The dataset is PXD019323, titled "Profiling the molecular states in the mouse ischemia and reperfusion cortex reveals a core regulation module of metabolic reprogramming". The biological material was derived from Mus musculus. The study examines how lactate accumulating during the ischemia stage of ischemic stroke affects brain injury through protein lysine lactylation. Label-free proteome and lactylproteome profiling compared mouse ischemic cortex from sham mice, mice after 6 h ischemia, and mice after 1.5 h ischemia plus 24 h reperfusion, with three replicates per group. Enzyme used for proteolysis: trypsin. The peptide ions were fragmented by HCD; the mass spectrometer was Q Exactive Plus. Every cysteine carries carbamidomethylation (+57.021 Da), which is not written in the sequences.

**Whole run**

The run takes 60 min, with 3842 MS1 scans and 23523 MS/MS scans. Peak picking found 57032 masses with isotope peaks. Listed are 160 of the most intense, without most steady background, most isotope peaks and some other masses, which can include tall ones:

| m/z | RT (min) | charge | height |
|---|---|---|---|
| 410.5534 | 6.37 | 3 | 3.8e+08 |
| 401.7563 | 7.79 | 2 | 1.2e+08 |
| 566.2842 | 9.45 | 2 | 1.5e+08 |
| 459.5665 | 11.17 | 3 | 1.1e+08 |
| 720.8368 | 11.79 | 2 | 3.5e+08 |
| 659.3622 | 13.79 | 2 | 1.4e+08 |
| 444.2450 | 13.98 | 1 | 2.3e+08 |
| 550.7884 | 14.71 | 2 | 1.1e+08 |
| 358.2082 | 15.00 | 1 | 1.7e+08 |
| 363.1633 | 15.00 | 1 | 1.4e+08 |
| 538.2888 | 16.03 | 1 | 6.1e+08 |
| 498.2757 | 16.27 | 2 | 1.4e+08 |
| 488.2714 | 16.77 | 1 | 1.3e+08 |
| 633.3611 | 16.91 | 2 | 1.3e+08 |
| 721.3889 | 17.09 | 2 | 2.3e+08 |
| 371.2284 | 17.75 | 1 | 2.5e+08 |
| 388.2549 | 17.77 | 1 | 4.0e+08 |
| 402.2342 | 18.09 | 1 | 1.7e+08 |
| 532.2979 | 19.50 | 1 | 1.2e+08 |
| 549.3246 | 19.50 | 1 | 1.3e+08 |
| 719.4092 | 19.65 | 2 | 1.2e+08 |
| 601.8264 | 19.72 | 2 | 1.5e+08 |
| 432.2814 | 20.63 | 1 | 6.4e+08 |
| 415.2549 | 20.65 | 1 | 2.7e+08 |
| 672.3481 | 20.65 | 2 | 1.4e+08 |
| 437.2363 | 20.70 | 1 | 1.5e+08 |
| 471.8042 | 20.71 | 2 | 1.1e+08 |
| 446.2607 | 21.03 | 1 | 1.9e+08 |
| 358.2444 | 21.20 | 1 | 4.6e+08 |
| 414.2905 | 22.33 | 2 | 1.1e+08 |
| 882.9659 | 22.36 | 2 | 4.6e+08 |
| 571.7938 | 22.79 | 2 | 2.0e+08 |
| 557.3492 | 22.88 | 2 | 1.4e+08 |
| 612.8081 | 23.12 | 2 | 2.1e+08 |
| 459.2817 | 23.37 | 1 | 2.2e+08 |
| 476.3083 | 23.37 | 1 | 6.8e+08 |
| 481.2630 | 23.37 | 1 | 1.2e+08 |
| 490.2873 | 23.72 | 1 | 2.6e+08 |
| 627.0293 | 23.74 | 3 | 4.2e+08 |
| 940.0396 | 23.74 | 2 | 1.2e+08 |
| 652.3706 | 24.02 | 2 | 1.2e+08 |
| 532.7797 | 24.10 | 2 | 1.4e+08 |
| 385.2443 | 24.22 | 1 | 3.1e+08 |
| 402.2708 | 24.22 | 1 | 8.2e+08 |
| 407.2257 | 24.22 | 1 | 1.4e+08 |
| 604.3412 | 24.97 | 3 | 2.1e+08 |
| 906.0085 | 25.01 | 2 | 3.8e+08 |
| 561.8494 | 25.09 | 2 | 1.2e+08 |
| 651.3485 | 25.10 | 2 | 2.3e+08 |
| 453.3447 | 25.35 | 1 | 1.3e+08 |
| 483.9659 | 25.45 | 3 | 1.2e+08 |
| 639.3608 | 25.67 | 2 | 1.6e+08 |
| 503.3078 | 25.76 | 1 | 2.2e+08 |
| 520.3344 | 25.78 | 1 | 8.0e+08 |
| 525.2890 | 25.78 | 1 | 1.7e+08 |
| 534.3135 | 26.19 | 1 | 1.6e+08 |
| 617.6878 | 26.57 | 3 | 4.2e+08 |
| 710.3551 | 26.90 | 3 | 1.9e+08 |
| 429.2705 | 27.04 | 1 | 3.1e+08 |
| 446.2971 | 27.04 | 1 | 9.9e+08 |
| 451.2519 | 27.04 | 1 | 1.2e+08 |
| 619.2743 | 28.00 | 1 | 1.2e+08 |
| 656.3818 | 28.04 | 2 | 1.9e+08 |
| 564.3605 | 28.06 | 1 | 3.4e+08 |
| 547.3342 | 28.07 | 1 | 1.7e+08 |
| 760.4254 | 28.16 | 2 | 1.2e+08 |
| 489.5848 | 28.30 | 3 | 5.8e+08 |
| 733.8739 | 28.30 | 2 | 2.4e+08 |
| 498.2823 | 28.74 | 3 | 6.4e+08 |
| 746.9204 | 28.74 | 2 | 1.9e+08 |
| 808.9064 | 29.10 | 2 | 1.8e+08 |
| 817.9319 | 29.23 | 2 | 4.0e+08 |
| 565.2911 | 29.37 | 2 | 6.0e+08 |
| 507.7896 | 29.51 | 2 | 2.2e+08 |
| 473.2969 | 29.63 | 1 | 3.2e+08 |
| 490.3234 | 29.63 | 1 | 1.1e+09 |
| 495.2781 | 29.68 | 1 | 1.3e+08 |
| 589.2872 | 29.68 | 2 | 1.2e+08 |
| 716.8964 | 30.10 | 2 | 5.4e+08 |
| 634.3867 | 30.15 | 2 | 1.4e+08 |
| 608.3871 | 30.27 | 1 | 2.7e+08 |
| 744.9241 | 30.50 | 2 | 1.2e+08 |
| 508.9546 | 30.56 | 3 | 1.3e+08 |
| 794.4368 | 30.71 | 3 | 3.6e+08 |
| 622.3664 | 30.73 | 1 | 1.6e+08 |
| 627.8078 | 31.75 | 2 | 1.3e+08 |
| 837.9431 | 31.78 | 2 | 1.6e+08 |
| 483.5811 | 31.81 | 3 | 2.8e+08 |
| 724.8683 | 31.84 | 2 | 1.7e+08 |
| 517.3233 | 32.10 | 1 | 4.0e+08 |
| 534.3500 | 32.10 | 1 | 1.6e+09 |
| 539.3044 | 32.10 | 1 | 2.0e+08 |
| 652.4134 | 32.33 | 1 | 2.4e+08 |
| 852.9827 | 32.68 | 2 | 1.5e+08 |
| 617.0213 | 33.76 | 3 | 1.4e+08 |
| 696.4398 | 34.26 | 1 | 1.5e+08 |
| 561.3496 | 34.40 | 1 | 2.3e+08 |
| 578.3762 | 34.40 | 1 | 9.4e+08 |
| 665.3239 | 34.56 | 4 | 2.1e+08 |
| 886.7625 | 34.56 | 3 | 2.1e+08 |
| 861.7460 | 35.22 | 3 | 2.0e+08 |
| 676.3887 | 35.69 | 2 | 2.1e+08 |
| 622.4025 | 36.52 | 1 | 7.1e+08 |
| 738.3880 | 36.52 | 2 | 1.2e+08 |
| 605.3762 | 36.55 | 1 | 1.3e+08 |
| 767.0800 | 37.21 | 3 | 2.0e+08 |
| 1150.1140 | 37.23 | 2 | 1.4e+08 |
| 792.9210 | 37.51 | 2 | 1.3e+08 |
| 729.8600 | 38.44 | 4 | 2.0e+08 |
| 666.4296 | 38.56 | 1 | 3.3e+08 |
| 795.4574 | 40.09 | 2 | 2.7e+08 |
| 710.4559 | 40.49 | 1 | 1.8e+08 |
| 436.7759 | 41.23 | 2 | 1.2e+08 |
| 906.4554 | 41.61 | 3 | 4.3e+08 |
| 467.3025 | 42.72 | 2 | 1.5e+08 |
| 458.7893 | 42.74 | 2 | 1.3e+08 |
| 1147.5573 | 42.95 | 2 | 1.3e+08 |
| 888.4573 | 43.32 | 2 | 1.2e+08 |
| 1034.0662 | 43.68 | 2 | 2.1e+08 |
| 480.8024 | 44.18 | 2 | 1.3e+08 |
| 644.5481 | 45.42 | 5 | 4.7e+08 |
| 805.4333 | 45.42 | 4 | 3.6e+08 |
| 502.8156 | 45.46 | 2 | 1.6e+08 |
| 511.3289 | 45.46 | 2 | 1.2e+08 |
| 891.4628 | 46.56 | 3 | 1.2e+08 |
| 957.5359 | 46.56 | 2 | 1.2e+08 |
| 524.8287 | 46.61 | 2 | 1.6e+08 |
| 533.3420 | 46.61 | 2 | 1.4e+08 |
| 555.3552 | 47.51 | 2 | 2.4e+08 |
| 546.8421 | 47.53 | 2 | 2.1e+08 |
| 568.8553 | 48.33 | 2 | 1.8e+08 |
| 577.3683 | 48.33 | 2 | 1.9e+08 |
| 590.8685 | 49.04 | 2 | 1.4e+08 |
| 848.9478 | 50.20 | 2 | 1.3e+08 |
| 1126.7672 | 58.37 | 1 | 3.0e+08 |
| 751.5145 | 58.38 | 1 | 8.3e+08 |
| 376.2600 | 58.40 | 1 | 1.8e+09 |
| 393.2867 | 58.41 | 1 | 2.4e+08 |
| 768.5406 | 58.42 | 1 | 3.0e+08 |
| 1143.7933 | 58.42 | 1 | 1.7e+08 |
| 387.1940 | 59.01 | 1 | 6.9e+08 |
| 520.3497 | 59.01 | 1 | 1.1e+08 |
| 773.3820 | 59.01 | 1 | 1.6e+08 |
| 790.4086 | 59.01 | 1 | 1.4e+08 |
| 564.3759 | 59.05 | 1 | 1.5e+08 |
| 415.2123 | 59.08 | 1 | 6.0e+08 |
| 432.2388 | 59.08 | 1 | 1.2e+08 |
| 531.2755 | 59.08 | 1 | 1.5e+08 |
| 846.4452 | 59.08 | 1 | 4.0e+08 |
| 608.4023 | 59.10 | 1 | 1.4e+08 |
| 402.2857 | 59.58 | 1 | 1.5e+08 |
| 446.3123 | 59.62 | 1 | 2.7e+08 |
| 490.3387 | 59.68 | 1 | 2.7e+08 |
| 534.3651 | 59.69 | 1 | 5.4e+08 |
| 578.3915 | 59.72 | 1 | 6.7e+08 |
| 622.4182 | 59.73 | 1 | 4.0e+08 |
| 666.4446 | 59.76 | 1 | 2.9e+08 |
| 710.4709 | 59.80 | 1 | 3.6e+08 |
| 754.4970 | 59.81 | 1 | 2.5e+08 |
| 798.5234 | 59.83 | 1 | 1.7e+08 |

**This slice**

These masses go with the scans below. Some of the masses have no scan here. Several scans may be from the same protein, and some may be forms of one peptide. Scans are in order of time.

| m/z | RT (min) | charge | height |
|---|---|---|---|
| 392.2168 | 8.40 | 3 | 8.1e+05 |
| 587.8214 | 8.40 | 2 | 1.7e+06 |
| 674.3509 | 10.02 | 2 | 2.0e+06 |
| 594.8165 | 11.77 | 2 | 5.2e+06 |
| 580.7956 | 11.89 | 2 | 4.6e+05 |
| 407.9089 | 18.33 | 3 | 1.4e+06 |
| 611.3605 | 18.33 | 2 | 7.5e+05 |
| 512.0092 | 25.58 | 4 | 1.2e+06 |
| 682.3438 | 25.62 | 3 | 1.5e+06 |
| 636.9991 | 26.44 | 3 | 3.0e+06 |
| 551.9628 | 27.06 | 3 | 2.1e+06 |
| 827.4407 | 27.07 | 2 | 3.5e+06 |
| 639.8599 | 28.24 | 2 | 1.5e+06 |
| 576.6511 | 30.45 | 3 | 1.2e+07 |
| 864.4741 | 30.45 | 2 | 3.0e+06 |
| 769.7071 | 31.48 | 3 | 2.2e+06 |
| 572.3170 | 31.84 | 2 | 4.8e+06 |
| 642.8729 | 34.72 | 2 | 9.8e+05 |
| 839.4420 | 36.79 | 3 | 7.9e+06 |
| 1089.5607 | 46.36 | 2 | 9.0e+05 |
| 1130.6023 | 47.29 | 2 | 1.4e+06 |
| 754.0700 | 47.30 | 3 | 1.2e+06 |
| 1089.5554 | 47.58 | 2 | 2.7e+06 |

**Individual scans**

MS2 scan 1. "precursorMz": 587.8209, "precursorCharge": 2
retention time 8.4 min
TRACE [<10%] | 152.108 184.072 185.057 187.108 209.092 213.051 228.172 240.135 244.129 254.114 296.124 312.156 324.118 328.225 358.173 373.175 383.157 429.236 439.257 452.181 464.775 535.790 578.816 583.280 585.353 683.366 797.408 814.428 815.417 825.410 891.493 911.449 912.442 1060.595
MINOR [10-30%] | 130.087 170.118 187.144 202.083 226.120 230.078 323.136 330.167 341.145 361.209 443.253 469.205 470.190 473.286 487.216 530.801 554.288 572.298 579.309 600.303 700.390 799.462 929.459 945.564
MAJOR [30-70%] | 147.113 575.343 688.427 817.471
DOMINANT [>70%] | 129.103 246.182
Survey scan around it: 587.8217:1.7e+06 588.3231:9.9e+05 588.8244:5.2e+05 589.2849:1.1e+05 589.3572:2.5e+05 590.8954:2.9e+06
Match: NDKEIK(+86.04)DVK - fairly high, 90%
Assignments:
mz,ion
129.103,y1-H2O+
130.087,y1-NH3+
147.113,y1+
202.083,a2+
213.051,b2-NH3+
228.172,y2-H2O+
230.078,b2+
244.129,int. DK
246.182,y2+
328.225,int. IK(+86.04)
330.167,int. K(+86.04)D
341.145,b3-NH3+
358.173,b3+
361.209,y3+
373.175,int. DKE
429.236,int. K(+86.04)DV
443.253,int. IK(+86.04)D
464.775,y7-NH3++
469.205,b4-H2O+
470.190,b4-NH3+
473.286,y7++
487.216,b4+
530.801,y8++
572.298,int. EIK(+86.04)D
575.343,y4+
578.816,p-H2O++
579.309,p-NH3++
600.303,b5+
688.427,y5+
797.408,b6-NH3+
799.462,y6-H2O+
814.428,b6+
817.471,y6+
911.449,b7-H2O+
912.442,b7-NH3+
929.459,b7+
945.564,y7+
1060.595,y8+

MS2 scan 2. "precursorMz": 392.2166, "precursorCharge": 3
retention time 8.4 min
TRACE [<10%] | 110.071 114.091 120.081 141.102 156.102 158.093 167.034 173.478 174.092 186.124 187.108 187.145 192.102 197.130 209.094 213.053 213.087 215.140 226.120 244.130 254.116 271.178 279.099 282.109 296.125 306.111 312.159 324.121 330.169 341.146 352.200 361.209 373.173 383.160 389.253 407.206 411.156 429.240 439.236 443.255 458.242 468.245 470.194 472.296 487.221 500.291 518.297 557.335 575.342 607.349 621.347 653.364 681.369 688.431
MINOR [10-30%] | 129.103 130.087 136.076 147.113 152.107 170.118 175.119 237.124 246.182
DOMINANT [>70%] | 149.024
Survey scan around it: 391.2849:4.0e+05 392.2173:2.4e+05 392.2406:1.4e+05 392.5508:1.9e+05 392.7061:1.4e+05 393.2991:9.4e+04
Same neutral mass as scan 1, in a different charge state and at about the same time. Recurring here: scan 1's b4+, y1+, y2+, y3+, y4+ and y5+.
Match: NDKEIK(+86.04)DVK - fairly high, 90%
Assignments:
mz,ion
129.103,y1-H2O+
130.087,y1-NH3+
147.113,y1+
213.053,b2-NH3+
246.182,y2+
341.146,b3-NH3+
361.209,y3+
470.194,b4-NH3+
487.221,b4+
557.335,y4-H2O+
575.342,y4+
688.431,y5+

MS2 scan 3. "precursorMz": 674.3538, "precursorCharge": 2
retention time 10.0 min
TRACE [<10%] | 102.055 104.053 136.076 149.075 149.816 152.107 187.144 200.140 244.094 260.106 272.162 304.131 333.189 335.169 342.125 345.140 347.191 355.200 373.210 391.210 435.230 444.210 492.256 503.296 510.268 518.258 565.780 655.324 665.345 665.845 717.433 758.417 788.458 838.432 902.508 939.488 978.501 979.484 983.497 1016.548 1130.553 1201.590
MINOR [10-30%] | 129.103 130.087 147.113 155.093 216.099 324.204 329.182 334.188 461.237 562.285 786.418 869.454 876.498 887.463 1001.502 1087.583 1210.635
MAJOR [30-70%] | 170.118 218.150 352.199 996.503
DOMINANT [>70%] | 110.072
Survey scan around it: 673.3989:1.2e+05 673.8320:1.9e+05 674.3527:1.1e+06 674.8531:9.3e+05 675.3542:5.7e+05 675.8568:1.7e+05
Match: HK(+86.04)GTYLTNEAK - fairly high, 90%
Assignments:
mz,ion
102.055,immonium E
110.072,immonium H
129.103,y1-H2O+
130.087,y1-NH3+
136.076,immonium Y
147.113,y1+
200.140,y2-H2O+
216.099,int. TN
218.150,y2+
244.094,int. NE
272.162,int. K(+86.04)G
324.204,a2+
329.182,y3-H2O+
334.188,b2-H2O+
335.169,b2-NH3+
345.140,int. TNE
347.191,y3+
352.199,b2+
355.200,int. K(+86.04)GT-H2O
373.210,int. K(+86.04)GT
391.210,b3-H2O+
435.230,b7-H2O++
444.210,y4-NH3+
461.237,y4+
492.256,b4-H2O+
510.268,b4+
562.285,y5+
565.780,b9++
655.324,b5-H2O+
665.345,p-H2O++
665.845,p-H2O++ 13C
758.417,a6+
786.418,b6+
838.432,y7+
869.454,b7-H2O+
887.463,b7+
939.488,y8+
978.501,y9-H2O+
979.484,y9-NH3+
983.497,b8-H2O+
996.503,y9+
1001.502,b8+
1130.553,b9+
1201.590,b10+
1210.635,y10+

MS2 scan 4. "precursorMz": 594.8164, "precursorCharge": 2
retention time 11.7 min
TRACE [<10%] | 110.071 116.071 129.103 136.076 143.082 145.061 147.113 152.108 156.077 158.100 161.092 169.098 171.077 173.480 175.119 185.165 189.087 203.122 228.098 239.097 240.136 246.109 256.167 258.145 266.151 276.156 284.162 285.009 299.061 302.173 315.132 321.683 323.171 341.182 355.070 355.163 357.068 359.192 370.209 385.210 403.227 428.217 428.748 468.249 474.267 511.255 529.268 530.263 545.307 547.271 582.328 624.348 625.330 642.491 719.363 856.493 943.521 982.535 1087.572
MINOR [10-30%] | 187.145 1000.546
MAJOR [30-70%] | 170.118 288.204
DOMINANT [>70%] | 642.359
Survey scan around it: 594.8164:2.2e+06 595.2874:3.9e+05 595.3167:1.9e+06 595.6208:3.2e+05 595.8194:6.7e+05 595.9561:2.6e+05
Match: TSGSK(+86.04)PAADIR - fairly high, 90%
Assignments:
mz,ion
143.082,int. AA
145.061,int. SG
161.092,a2+
169.098,int. PA
171.077,b2-H2O+
175.119,y1+
189.087,b2+
228.098,b3-H2O+
240.136,int. PAA
246.109,b3+
284.162,int. SK(+86.04)-H2O
288.204,y2+
302.173,int. SK(+86.04)
315.132,b4-H2O+
321.683,y6++
341.182,int. GSK(+86.04)-H2O
355.163,int. PAAD
359.192,int. GSK(+86.04)
403.227,y3+
428.748,y7++
468.249,int. PAADI
474.267,y4+
529.268,b5-H2O+
545.307,y5+
547.271,b5+
624.348,y6-H2O+
625.330,y6-NH3+
642.359,y6+
856.493,y7+
943.521,y8+
982.535,y9-H2O+
1000.546,y9+
1087.572,y10+

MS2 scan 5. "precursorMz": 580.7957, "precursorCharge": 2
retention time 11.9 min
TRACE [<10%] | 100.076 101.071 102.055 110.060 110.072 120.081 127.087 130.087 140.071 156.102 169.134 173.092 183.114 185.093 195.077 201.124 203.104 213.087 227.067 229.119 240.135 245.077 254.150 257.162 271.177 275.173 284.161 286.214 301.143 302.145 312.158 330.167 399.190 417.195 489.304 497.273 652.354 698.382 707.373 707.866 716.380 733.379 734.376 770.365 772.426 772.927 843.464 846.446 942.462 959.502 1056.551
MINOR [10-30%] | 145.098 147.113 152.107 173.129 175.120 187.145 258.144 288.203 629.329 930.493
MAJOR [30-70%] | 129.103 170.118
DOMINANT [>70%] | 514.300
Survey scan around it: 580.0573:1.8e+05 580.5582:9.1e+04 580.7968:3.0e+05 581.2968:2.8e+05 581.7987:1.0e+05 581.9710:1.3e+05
Match: ETSK(+86.04)DPELR - fairly high, 90%
Assignments:
mz,ion
102.055,a1+
175.120,y1+
203.104,a2+
213.087,b2-H2O+
271.177,y2-NH3+
288.203,y2+
497.273,y4-NH3+
514.300,y4+
629.329,y5+
843.464,y6+
930.493,y7+

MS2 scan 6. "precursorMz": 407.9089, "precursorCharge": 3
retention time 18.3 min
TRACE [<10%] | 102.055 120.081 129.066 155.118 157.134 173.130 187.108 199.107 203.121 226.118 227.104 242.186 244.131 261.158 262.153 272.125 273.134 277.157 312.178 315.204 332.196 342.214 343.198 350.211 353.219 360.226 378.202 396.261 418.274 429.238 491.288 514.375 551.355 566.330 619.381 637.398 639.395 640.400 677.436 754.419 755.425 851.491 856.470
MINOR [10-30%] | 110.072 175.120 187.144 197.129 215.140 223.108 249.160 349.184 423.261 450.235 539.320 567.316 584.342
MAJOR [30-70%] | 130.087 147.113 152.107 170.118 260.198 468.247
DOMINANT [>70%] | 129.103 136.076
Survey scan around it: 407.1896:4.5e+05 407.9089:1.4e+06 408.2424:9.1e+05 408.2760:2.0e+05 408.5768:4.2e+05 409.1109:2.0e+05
Match: EIKDVK(+86.04)YLK - fairly high, 90%
Assignments:
mz,ion
102.055,a1+
129.103,y1-H2O+
130.087,y1-NH3+
136.076,immonium Y
147.113,y1+
215.140,a2+
242.186,y2-H2O+
260.198,y2+
343.198,int. KDV
353.219,b3-H2O+
360.226,y5-NH3++
423.261,y3+
429.238,int. DVK(+86.04)
468.247,b4-H2O+
491.288,int. K(+86.04)YL
567.316,b5-H2O+
619.381,y4-H2O+
637.398,y4+
851.491,y6+

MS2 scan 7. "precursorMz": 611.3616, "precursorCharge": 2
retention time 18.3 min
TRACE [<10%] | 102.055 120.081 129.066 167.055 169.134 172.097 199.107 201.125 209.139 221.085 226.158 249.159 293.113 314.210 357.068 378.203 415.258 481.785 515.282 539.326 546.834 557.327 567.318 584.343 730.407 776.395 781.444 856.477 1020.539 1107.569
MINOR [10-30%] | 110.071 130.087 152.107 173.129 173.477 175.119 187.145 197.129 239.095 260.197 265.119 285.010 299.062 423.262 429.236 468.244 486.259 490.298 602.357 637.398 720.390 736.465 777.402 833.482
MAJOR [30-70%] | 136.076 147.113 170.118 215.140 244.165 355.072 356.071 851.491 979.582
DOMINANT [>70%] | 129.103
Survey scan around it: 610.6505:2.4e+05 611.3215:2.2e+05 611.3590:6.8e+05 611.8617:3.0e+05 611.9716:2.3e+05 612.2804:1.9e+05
Same neutral mass as scan 6, in a different charge state and at about the same time. Recurring here: that scan's y1+, y2+, y3+, y4+ and y6+.
Match: EIKDVK(+86.04)YLK - fairly high, 90%
Assignments:
mz,ion
102.055,a1+
129.103,y1-H2O+
130.087,y1-NH3+
136.076,immonium Y
147.113,y1+
215.140,a2+
260.197,y2+
314.210,int. VK(+86.04)
378.203,int. K(+86.04)Y
423.262,y3+
429.236,int. DVK(+86.04)
468.244,b4-H2O+
481.785,y7-NH3++
486.259,b4+
490.298,y7++
546.834,y8++
567.318,b5-H2O+
602.357,p-H2O++
637.398,y4+
736.465,y5+
781.444,b6-H2O+
833.482,y6-H2O+
851.491,y6+
979.582,y7+

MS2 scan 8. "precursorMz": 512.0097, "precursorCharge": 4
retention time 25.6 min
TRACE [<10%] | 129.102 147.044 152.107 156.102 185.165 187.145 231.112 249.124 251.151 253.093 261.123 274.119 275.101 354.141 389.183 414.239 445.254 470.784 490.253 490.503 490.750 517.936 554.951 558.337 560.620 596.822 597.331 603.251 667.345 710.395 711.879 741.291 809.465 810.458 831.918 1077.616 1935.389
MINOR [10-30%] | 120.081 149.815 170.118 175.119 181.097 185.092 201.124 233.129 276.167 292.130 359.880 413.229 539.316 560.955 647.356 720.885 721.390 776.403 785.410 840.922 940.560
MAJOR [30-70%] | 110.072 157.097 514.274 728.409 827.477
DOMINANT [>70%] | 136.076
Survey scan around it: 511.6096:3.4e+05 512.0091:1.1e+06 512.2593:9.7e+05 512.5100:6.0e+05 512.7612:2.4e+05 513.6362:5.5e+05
Match: SPYQEFTDHLVK(+86.04)THTR - fairly high, 90%
Assignments:
mz,ion
110.072,immonium H
120.081,immonium F
136.076,immonium Y
157.097,a2+
175.119,y1+
185.092,b2+
233.129,int. PY-CO
249.124,y4-NH3++
251.151,int. HL
253.093,int. DH
261.123,int. PY
276.167,y2+
292.130,int. YQ
354.141,int. TDH
359.880,y8+++
389.183,int. PYQ
413.229,y3+
414.239,y6++
470.784,y7++
490.253,y15++++
490.503,y15++++ 13C
490.750,y15++++ 13C2
514.274,y4+
539.316,y8++
596.822,y9++
647.356,y10++
710.395,y5-H2O+
711.879,y11-H2O++
720.885,y11++
721.390,y11++ 13C
728.409,y5+
776.403,y12-H2O++
785.410,y12++
809.465,y6-H2O+
810.458,y6-NH3+
827.477,y6+
840.922,y13-NH3++
940.560,y7+
1077.616,y8+

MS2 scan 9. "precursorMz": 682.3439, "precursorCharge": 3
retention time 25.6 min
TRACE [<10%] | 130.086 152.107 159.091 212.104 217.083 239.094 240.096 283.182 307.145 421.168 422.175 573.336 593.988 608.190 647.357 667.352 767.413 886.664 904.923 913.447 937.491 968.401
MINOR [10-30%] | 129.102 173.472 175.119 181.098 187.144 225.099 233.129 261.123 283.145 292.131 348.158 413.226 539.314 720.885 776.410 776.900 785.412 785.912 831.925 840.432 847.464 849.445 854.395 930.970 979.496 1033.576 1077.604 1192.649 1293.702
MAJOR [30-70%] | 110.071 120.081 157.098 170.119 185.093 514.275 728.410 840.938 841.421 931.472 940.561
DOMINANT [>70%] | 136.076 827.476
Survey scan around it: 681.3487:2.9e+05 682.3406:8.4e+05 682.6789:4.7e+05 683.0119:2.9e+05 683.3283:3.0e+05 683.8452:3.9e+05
The same neutral mass as scan 8, at another charge and at about the same time. The peaks in common include scan 8's y5+, y6+, y7+, y8+, y8++, y10++, y11++ and y12++.
Match: SPYQEFTDHLVK(+86.04)THTR - fairly high, 90%
Assignments:
mz,ion
110.071,immonium H
120.081,immonium F
136.076,immonium Y
157.098,a2+
175.119,y1+
185.093,b2+
217.083,int. TD
233.129,int. PY-CO
261.123,int. PY
292.131,int. YQ
348.158,b3+
413.226,y3+
514.275,y4+
539.314,y8++
647.357,y10++
720.885,y11++
728.410,y5+
776.410,y12-H2O++
776.900,y12-NH3++
785.412,y12++
785.912,y12++ 13C
827.476,y6+
840.432,y13-H2O++
849.445,y13++
930.970,y14++
931.472,y14++ 13C
940.561,y7+
968.401,b8+
979.496,y15++
1077.604,y8+
1192.649,y9+
1293.702,y10+

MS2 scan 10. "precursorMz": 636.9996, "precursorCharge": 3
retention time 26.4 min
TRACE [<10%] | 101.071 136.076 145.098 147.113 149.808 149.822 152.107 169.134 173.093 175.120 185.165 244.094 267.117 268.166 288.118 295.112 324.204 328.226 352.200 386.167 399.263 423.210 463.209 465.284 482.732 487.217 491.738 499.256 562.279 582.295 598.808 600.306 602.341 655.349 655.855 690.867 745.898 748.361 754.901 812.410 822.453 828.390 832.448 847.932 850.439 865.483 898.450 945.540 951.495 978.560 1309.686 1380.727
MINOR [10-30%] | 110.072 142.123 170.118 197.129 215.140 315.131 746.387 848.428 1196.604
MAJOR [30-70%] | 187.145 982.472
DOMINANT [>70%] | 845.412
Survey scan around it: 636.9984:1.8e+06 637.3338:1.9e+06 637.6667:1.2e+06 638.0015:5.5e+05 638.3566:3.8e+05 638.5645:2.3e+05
Match: ITADQALK(+86.04)HPWVCQR - fairly high, 90%
Assignments:
mz,ion
101.071,immonium Q
110.072,immonium H
145.098,int. TA-CO
173.093,int. TA
175.120,y1+
187.145,a2+
197.129,b2-H2O+
215.140,b2+
244.094,int. DQ
268.166,b3-H2O+
288.118,int. TAD
315.131,int. ADQ
324.204,int. K(+86.04)H-CO
328.226,int. LK(+86.04)
352.200,int. K(+86.04)H
386.167,int. ADQA
399.263,int. ALK(+86.04)
423.210,y6++
463.209,y3+
465.284,int. LK(+86.04)H
491.738,y7++
562.279,y4+
582.295,b6-H2O+
598.808,y8++
600.306,b6+
655.349,y9++
655.855,y9++ 13C
690.867,y10++
746.387,y11-NH3++
748.361,y5+
754.901,y11++
812.410,y12++
828.390,y6-NH3+
845.412,y6+
847.932,y13++
848.428,y13++ 13C
898.450,y14++
982.472,y7+
1196.604,y8+
1309.686,y9+
1380.727,y10+

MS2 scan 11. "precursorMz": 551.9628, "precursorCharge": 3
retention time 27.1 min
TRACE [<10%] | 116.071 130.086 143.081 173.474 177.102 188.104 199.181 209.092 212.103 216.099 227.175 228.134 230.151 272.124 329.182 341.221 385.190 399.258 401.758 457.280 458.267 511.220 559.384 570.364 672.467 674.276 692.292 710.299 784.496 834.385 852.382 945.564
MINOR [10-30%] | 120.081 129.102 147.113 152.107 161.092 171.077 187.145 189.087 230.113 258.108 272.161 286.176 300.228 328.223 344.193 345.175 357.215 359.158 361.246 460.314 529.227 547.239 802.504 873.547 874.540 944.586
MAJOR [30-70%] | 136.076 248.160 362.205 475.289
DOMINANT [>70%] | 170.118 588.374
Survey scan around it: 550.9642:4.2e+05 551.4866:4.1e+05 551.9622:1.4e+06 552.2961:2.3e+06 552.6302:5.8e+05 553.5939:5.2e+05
Match: TSTQEYAAK(+86.04)IINTK - fairly high, 90%
Assignments:
mz,ion
116.071,y2-NH3++
129.102,y1-H2O+
130.086,y1-NH3+
136.076,immonium Y
143.081,int. AA
147.113,y1+
161.092,a2+
171.077,b2-H2O+
188.104,int. NT-CO
189.087,b2+
199.181,int. II-CO
212.103,int. TQ-H2O
216.099,int. NT
227.175,int. II
228.134,int. IN
230.113,int. TQ
230.151,y2-H2O+
248.160,y2+
258.108,int. QE
272.124,b3-H2O+
286.176,y5-NH3++
300.228,int. K(+86.04)I-CO
328.223,int. K(+86.04)I
329.182,int. INT
341.221,int. IIN
344.193,y3-H2O+
345.175,y3-NH3+
357.215,int. AAK(+86.04)
359.158,int. TQE
362.205,y3+
401.758,y6++
457.280,y4-H2O+
458.267,y4-NH3+
475.289,y4+
529.227,b5-H2O+
547.239,b5+
570.364,y5-H2O+
588.374,y5+
692.292,b6-H2O+
710.299,b6+
784.496,y6-H2O+
802.504,y6+
852.382,b8+
873.547,y7+
944.586,y8+

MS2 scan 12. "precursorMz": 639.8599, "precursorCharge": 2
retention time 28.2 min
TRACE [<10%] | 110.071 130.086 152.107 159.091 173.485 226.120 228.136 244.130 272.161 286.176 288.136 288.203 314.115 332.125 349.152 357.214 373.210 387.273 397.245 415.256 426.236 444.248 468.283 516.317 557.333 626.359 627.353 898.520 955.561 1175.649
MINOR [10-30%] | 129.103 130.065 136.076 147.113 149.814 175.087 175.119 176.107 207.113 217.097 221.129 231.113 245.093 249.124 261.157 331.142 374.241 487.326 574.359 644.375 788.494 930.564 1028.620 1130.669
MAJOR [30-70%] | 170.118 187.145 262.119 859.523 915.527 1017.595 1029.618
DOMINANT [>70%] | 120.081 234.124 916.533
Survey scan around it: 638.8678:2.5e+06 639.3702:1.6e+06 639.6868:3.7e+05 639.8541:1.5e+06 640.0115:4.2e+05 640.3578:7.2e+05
Match: NFSAAK(+86.04)SLLNK - fairly high, 90%
Assignments:
mz,ion
120.081,immonium F
129.103,y1-H2O+
130.086,y1-NH3+
147.113,y1+
228.136,int. LN
234.124,a2+
244.130,y2-NH3+
245.093,b2-NH3+
261.157,y2+
262.119,b2+
286.176,int. AK(+86.04)
331.142,b3-H2O+
332.125,b3-NH3+
349.152,b3+
357.214,y3-NH3+
373.210,int. AK(+86.04)S
374.241,y3+
397.245,int. K(+86.04)SL-H2O
415.256,int. K(+86.04)SL
444.248,int. SAAK(+86.04)
487.326,y4+
557.333,y5-NH3+
574.359,y5+
788.494,y6+
859.523,y7+
930.564,y8+
1017.595,y9+

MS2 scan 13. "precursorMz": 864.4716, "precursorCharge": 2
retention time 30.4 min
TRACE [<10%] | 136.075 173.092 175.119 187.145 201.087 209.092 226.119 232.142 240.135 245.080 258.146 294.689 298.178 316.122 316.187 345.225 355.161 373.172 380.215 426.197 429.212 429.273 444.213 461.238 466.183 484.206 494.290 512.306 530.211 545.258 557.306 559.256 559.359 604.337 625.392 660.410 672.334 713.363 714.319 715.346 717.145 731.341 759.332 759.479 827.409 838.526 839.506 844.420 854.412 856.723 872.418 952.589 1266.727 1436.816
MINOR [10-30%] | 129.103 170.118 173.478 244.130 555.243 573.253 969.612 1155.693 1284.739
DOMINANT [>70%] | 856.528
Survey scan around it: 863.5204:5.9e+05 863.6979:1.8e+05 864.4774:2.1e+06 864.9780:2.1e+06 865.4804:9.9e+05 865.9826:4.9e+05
Match: AEDKEWIPVTK(+86.04)LGR - fairly high, 90%
Assignments:
mz,ion
173.092,a2+
175.119,y1+
201.087,b2+
232.142,y2+
240.135,int. KE-H2O
244.130,int. DK
245.080,int. ED
258.146,int. KE
298.178,int. PVT
316.187,int. TK(+86.04)
345.225,y3+
355.161,int. EDK-H2O
373.172,int. EDK
426.197,b4-H2O+
429.212,int. EWI
429.273,int. TK(+86.04)L
444.213,b4+
512.306,int. PVTK(+86.04)
545.258,a5+
555.243,b5-H2O+
559.256,int. DKEW
559.359,y4+
573.253,b5+
625.392,int. PVTK(+86.04)L
660.410,y5+
731.341,a6+
759.332,b6+
759.479,y6+
838.526,y7-H2O+
839.506,y7-NH3+
844.420,a7+
854.412,b7-H2O+
856.528,y7+
872.418,b7+
952.589,y8-NH3+
969.612,y8+
1155.693,y9+
1266.727,y10-H2O+
1284.739,y10+

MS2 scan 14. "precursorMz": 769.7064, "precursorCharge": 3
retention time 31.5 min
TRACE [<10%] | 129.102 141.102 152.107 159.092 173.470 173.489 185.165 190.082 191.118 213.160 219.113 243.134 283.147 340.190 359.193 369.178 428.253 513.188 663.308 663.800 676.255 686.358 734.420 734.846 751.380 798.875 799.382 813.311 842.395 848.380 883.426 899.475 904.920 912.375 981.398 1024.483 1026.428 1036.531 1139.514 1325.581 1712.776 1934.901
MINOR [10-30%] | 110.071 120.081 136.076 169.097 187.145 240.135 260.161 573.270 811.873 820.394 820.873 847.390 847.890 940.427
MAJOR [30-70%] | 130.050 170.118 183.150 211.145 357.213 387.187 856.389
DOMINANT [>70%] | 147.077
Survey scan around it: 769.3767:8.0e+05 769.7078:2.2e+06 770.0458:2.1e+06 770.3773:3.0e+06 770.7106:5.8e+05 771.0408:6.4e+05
Match: DGK(+86.04)WLNVHYHCSGAPAAPLQ - fairly high, 90%
Assignments:
mz,ion
110.071,immonium H
130.050,y1-NH3+
136.076,immonium Y
141.102,int. AP-CO
147.077,y1+
159.092,immonium W
169.097,int. AP
183.150,int. PL-CO
211.145,int. PL
240.135,int. APA
243.134,y2-NH3+
260.161,y2+
340.190,y3-NH3+
357.213,y3+
359.193,a3+
369.178,b3-H2O+
387.187,b3+
428.253,y4+
573.270,b4+
686.358,b5+
811.873,b13-H2O++
820.873,b13++
847.390,b14-H2O++
847.890,b14-NH3++
856.389,b14++
899.475,b7+
904.920,b15++
940.427,b16++
1024.483,b18++
1036.531,b8+

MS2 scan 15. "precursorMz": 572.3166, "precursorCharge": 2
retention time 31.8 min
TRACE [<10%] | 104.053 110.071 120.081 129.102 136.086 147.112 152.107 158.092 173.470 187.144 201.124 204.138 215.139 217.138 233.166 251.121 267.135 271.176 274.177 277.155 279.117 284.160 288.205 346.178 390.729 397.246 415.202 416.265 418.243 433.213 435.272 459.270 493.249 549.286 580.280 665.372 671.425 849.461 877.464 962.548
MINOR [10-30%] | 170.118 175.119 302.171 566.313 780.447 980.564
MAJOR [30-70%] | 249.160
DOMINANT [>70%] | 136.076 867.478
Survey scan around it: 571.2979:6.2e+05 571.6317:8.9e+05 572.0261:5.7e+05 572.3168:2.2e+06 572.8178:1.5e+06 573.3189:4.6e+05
Match: YISK(+86.04)MFLR - fairly high, 90%
Assignments:
mz,ion
104.053,immonium M
120.081,immonium F
136.076,immonium Y
158.092,y1-NH3+
175.119,y1+
201.124,int. IS
249.160,a2+
251.121,int. MF-CO
271.176,y2-NH3+
274.177,int. SK(+86.04)-CO
277.155,b2+
279.117,int. MF
284.160,int. SK(+86.04)-H2O
288.205,y2+
302.171,int. SK(+86.04)
346.178,b3-H2O+
390.729,y5++
415.202,int. SK(+86.04)M-H2O
418.243,y3-NH3+
433.213,int. SK(+86.04)M
435.272,y3+
493.249,int. K(+86.04)MF
549.286,y4-NH3+
566.313,y4+
580.280,int. SK(+86.04)MF
780.447,y5+
849.461,y6-H2O+
867.478,y6+
962.548,y7-H2O+
980.564,y7+

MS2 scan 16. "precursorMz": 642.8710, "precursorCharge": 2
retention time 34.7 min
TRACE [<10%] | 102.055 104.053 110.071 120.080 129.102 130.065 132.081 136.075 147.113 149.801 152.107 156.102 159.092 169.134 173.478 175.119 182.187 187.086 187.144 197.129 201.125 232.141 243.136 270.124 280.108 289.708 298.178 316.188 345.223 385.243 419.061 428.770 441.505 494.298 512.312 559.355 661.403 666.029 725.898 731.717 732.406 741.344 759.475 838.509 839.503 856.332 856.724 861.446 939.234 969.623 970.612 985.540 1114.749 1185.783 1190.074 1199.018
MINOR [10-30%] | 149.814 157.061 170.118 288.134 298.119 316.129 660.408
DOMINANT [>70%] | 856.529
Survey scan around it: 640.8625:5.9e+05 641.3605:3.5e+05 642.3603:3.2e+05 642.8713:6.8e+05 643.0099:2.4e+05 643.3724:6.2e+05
Against scan 13, the neutral mass is about 443.20 Da lighter. The peaks in common include that scan's y1+, y2+, y3+, y4+, y5+, y6+, y7+ and y8+. Moved by the same mass: that scan's b6+ to 316.129 (b2+ here).
Match: EWIPVTK(+86.04)LGR - fairly high, 90%
Assignments:
mz,ion
102.055,a1+
159.092,immonium W
169.134,int. PV-CO
175.119,y1+
197.129,int. PV
201.125,int. VT
232.141,y2+
288.134,a2+
298.119,b2-H2O+
298.178,int. PVT
316.129,b2+
316.188,int. TK(+86.04)
345.223,y3+
385.243,int. K(+86.04)LG
428.770,y7++
512.312,int. PVTK(+86.04)
559.355,y4+
660.408,y5+
759.475,y6+
838.509,y7-H2O+
839.503,y7-NH3+
856.529,y7+
969.623,y8+

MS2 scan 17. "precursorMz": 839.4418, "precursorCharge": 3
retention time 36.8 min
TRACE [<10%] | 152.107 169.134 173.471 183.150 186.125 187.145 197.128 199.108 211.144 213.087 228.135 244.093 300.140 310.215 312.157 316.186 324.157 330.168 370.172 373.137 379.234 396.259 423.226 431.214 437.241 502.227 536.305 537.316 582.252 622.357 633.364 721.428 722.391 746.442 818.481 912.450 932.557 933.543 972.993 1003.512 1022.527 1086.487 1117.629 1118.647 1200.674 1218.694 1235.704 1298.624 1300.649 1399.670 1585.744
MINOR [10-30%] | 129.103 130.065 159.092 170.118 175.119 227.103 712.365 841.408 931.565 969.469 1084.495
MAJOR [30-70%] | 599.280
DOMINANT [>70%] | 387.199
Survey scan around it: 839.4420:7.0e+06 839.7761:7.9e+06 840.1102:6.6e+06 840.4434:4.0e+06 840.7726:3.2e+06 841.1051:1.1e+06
Match: GKPLPEPVLWTK(+86.04)DGAELPDPDR - fairly high, 90%
Assignments:
mz,ion
159.092,immonium W
169.134,int. PV-CO
175.119,y1+
183.150,int. PL-CO
186.125,b2+
197.128,int. PV
199.108,int. PE-CO
211.144,int. PL
213.087,int. PD
227.103,int. PE
244.093,int. DGA
300.140,y5++
310.215,int. PVL
316.186,int. TK(+86.04)
324.157,int. PEP
330.168,int. K(+86.04)D
370.172,y3-NH3+
373.137,int. DGAE
379.234,b4-NH3+
387.199,y3+
396.259,b4+
423.226,int. PEPV
431.214,int. TK(+86.04)D
437.241,int. PLPE
502.227,y4+
536.305,int. PEPVL
582.252,y5-NH3+
599.280,y5+
622.357,b6+
633.364,int. PLPEPV
712.365,y6+
722.391,int. PEPVLW
818.481,b8+
841.408,y7+
912.450,y8+
931.565,b9+
969.469,y9+
1003.512,y17-H2O++
1084.495,y10+
1117.629,b10+
1200.674,b11-H2O+
1218.694,b11+
1298.624,y11+
1399.670,y12+
1585.744,y13+

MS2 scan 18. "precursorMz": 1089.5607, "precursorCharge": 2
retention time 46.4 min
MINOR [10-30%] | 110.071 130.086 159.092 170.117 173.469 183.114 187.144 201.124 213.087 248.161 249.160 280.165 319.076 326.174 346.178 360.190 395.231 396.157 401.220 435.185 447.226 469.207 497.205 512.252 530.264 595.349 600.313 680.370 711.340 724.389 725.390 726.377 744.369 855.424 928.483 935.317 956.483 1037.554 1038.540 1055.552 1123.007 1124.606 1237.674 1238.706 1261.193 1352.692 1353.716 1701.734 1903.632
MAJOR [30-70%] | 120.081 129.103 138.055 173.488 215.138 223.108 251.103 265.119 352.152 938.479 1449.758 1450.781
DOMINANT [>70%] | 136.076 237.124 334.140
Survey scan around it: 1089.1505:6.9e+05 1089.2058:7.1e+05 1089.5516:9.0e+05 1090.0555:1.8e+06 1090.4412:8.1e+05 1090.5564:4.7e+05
Match: TYSYLTPDLWK(+86.04)ETVFTK - fairly high, 90%
Assignments:
mz,ion
120.081,immonium F
129.103,y1-H2O+
130.086,y1-NH3+
136.076,immonium Y
159.092,immonium W
183.114,int. TV-H2O
187.144,int. LT-CO
201.124,int. TV
213.087,int. PD
215.138,int. LT
223.108,int. YS-CO
237.124,a2+
248.161,y2+
251.103,int. YS
265.119,b2+
326.174,int. PDL
334.140,b3-H2O+
352.152,b3+
395.231,y3+
401.220,int. WK(+86.04)
497.205,b4-H2O+
512.252,int. PDLW
530.264,int. WK(+86.04)E
595.349,y5+
711.340,b6-H2O+
724.389,y6+
725.390,y11++
855.424,int. PDLWK(+86.04)E
1124.606,y8+
1237.674,y9+
1352.692,y10+
1449.758,y11+

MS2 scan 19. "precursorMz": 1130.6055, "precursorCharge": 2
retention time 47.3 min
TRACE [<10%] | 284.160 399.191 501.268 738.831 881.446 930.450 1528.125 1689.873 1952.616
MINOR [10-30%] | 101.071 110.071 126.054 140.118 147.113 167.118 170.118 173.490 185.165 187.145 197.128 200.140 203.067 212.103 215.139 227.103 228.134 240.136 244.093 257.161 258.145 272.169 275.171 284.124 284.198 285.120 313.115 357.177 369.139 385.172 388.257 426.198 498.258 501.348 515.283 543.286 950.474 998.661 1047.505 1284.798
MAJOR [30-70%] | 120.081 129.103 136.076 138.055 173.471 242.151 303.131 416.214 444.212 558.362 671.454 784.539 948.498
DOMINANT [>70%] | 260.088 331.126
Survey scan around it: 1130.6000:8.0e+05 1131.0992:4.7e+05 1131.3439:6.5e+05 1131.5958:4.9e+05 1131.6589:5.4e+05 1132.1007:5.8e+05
Match: SDGALVDCGTSAQK(+86.04)LLGLLQK - fairly high, 90%
Assignments:
mz,ion
101.071,immonium Q
129.103,y1-H2O+
147.113,y1+
203.067,b2+
242.151,int. LQ
244.093,int. DGA
257.161,y2-H2O+
258.145,y2-NH3+
260.088,b3+
275.171,y2+
284.198,int. ALV
303.131,a4+
313.115,b4-H2O+
331.126,b4+
357.177,int. DGAL
388.257,y3+
416.214,a5+
426.198,b5-H2O+
444.212,b5+
501.268,int. SAQK(+86.04)
501.348,y4+
515.283,a6+
543.286,b6+
558.362,y5+
671.454,y6+
738.831,b14++
784.539,y7+
998.661,y8+
1284.798,y11+

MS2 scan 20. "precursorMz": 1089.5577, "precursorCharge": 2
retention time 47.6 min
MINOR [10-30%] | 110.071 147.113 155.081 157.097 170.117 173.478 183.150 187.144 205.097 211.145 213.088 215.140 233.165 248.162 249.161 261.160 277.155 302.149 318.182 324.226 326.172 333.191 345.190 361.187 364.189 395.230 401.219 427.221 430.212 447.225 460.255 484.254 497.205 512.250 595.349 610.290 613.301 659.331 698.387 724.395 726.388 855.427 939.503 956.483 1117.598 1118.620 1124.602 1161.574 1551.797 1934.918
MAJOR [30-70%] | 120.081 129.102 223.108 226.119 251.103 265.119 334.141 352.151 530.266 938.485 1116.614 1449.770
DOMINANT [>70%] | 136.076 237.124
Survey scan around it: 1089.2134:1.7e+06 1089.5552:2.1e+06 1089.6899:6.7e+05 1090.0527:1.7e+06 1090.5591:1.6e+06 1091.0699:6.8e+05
The same precursor as scan 18. Recurring here: that scan's b2+, b3+, y2+, y3+, y5+, y6+, y8+ and y11+.
Match: TYSYLTPDLWK(+86.04)ETVFTK - fairly high, 90%
Assignments:
mz,ion
120.081,immonium F
129.102,y1-H2O+
136.076,immonium Y
147.113,y1+
237.124,a2+
248.162,y2+
265.119,b2+
326.172,int. PDL
334.141,b3-H2O+
352.151,b3+
364.189,int. SYL
395.230,y3+
427.221,int. LTPD
497.205,b4-H2O+
512.250,int. PDLW
530.266,int. WK(+86.04)E
595.349,y5+
610.290,b5-H2O+
724.395,y6+
726.388,int. PDLWK(+86.04)
855.427,int. PDLWK(+86.04)E
1124.602,y8+
1449.770,y11+

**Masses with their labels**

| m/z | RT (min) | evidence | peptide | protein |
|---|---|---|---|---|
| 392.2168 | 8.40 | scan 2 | NDKEIK(+86.04)DVK | Cadm2 |
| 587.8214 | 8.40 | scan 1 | NDKEIK(+86.04)DVK | Cadm2 |
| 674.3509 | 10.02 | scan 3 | HK(+86.04)GTYLTNEAK | Cadm2 |
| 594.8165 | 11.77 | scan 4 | TSGSK(+86.04)PAADIR | Cadm2 |
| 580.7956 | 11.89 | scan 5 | ETSK(+86.04)DPELR | Spr |
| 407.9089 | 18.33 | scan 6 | EIKDVK(+86.04)YLK | Cadm2 |
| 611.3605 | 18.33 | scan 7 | EIKDVK(+86.04)YLK | Cadm2 |
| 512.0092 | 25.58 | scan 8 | SPYQEFTDHLVK(+86.04)THTR | Rps2 |
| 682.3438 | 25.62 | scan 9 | SPYQEFTDHLVK(+86.04)THTR | Rps2 |
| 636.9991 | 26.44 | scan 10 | ITADQALK(+86.04)HPWVCQR | Camk2g |
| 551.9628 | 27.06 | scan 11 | TSTQEYAAK(+86.04)IINTK | Camk2g |
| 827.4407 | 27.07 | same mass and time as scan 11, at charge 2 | TSTQEYAAK(+86.04)IINTK | Camk2g |
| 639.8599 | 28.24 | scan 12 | NFSAAK(+86.04)SLLNK | Camk2g |
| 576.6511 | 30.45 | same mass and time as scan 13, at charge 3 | AEDKEWIPVTK(+86.04)LGR | Rps2 |
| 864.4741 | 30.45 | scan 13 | AEDKEWIPVTK(+86.04)LGR | Rps2 |
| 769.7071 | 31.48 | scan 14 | DGK(+86.04)WLNVHYHCSGAPAAPLQ | Camk2g |
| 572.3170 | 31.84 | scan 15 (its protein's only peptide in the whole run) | YISK(+86.04)MFLR | Snrpd2 (rests on one peptide) |
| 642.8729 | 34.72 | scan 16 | EWIPVTK(+86.04)LGR | Rps2 |
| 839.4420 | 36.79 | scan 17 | GKPLPEPVLWTK(+86.04)DGAELPDPDR | Cadm2 |
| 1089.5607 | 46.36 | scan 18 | TYSYLTPDLWK(+86.04)ETVFTK | Rps2 |
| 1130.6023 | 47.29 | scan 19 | SDGALVDCGTSAQK(+86.04)LLGLLQK | Spr |
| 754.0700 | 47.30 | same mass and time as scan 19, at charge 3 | SDGALVDCGTSAQK(+86.04)LLGLLQK | Spr |
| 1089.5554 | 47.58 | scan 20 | TYSYLTPDLWK(+86.04)ETVFTK | Rps2 |

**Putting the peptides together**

- Scans 1, 2, 3, 4, 6, 7 and 17: 5 peptides of Cell adhesion molecule 2 (Cadm2, Q8BLQ9). These scans cover residues 148-158, 162-173, 252-273 and 395-405 of its 435 residues.
- Scans 5 and 19: 2 peptides of Sepiapterin reductase (Spr, Q64105). These scans cover residues 212-220 and 228-248 of its 261 residues.
- Scans 8, 9, 13, 16, 18 and 20: 4 peptides of Small ribosomal subunit protein uS5 (Rps2, P25444). These scans cover residues 55-68 and 247-279 of its 293 residues.
- Scans 10, 11, 12 and 14: 4 peptides of Calcium/calmodulin-dependent protein kinase type II subunit gamma (Camk2g, Q923T9). These scans cover residues 35-48, 261-275, 313-323 and 510-529 of its 529 residues.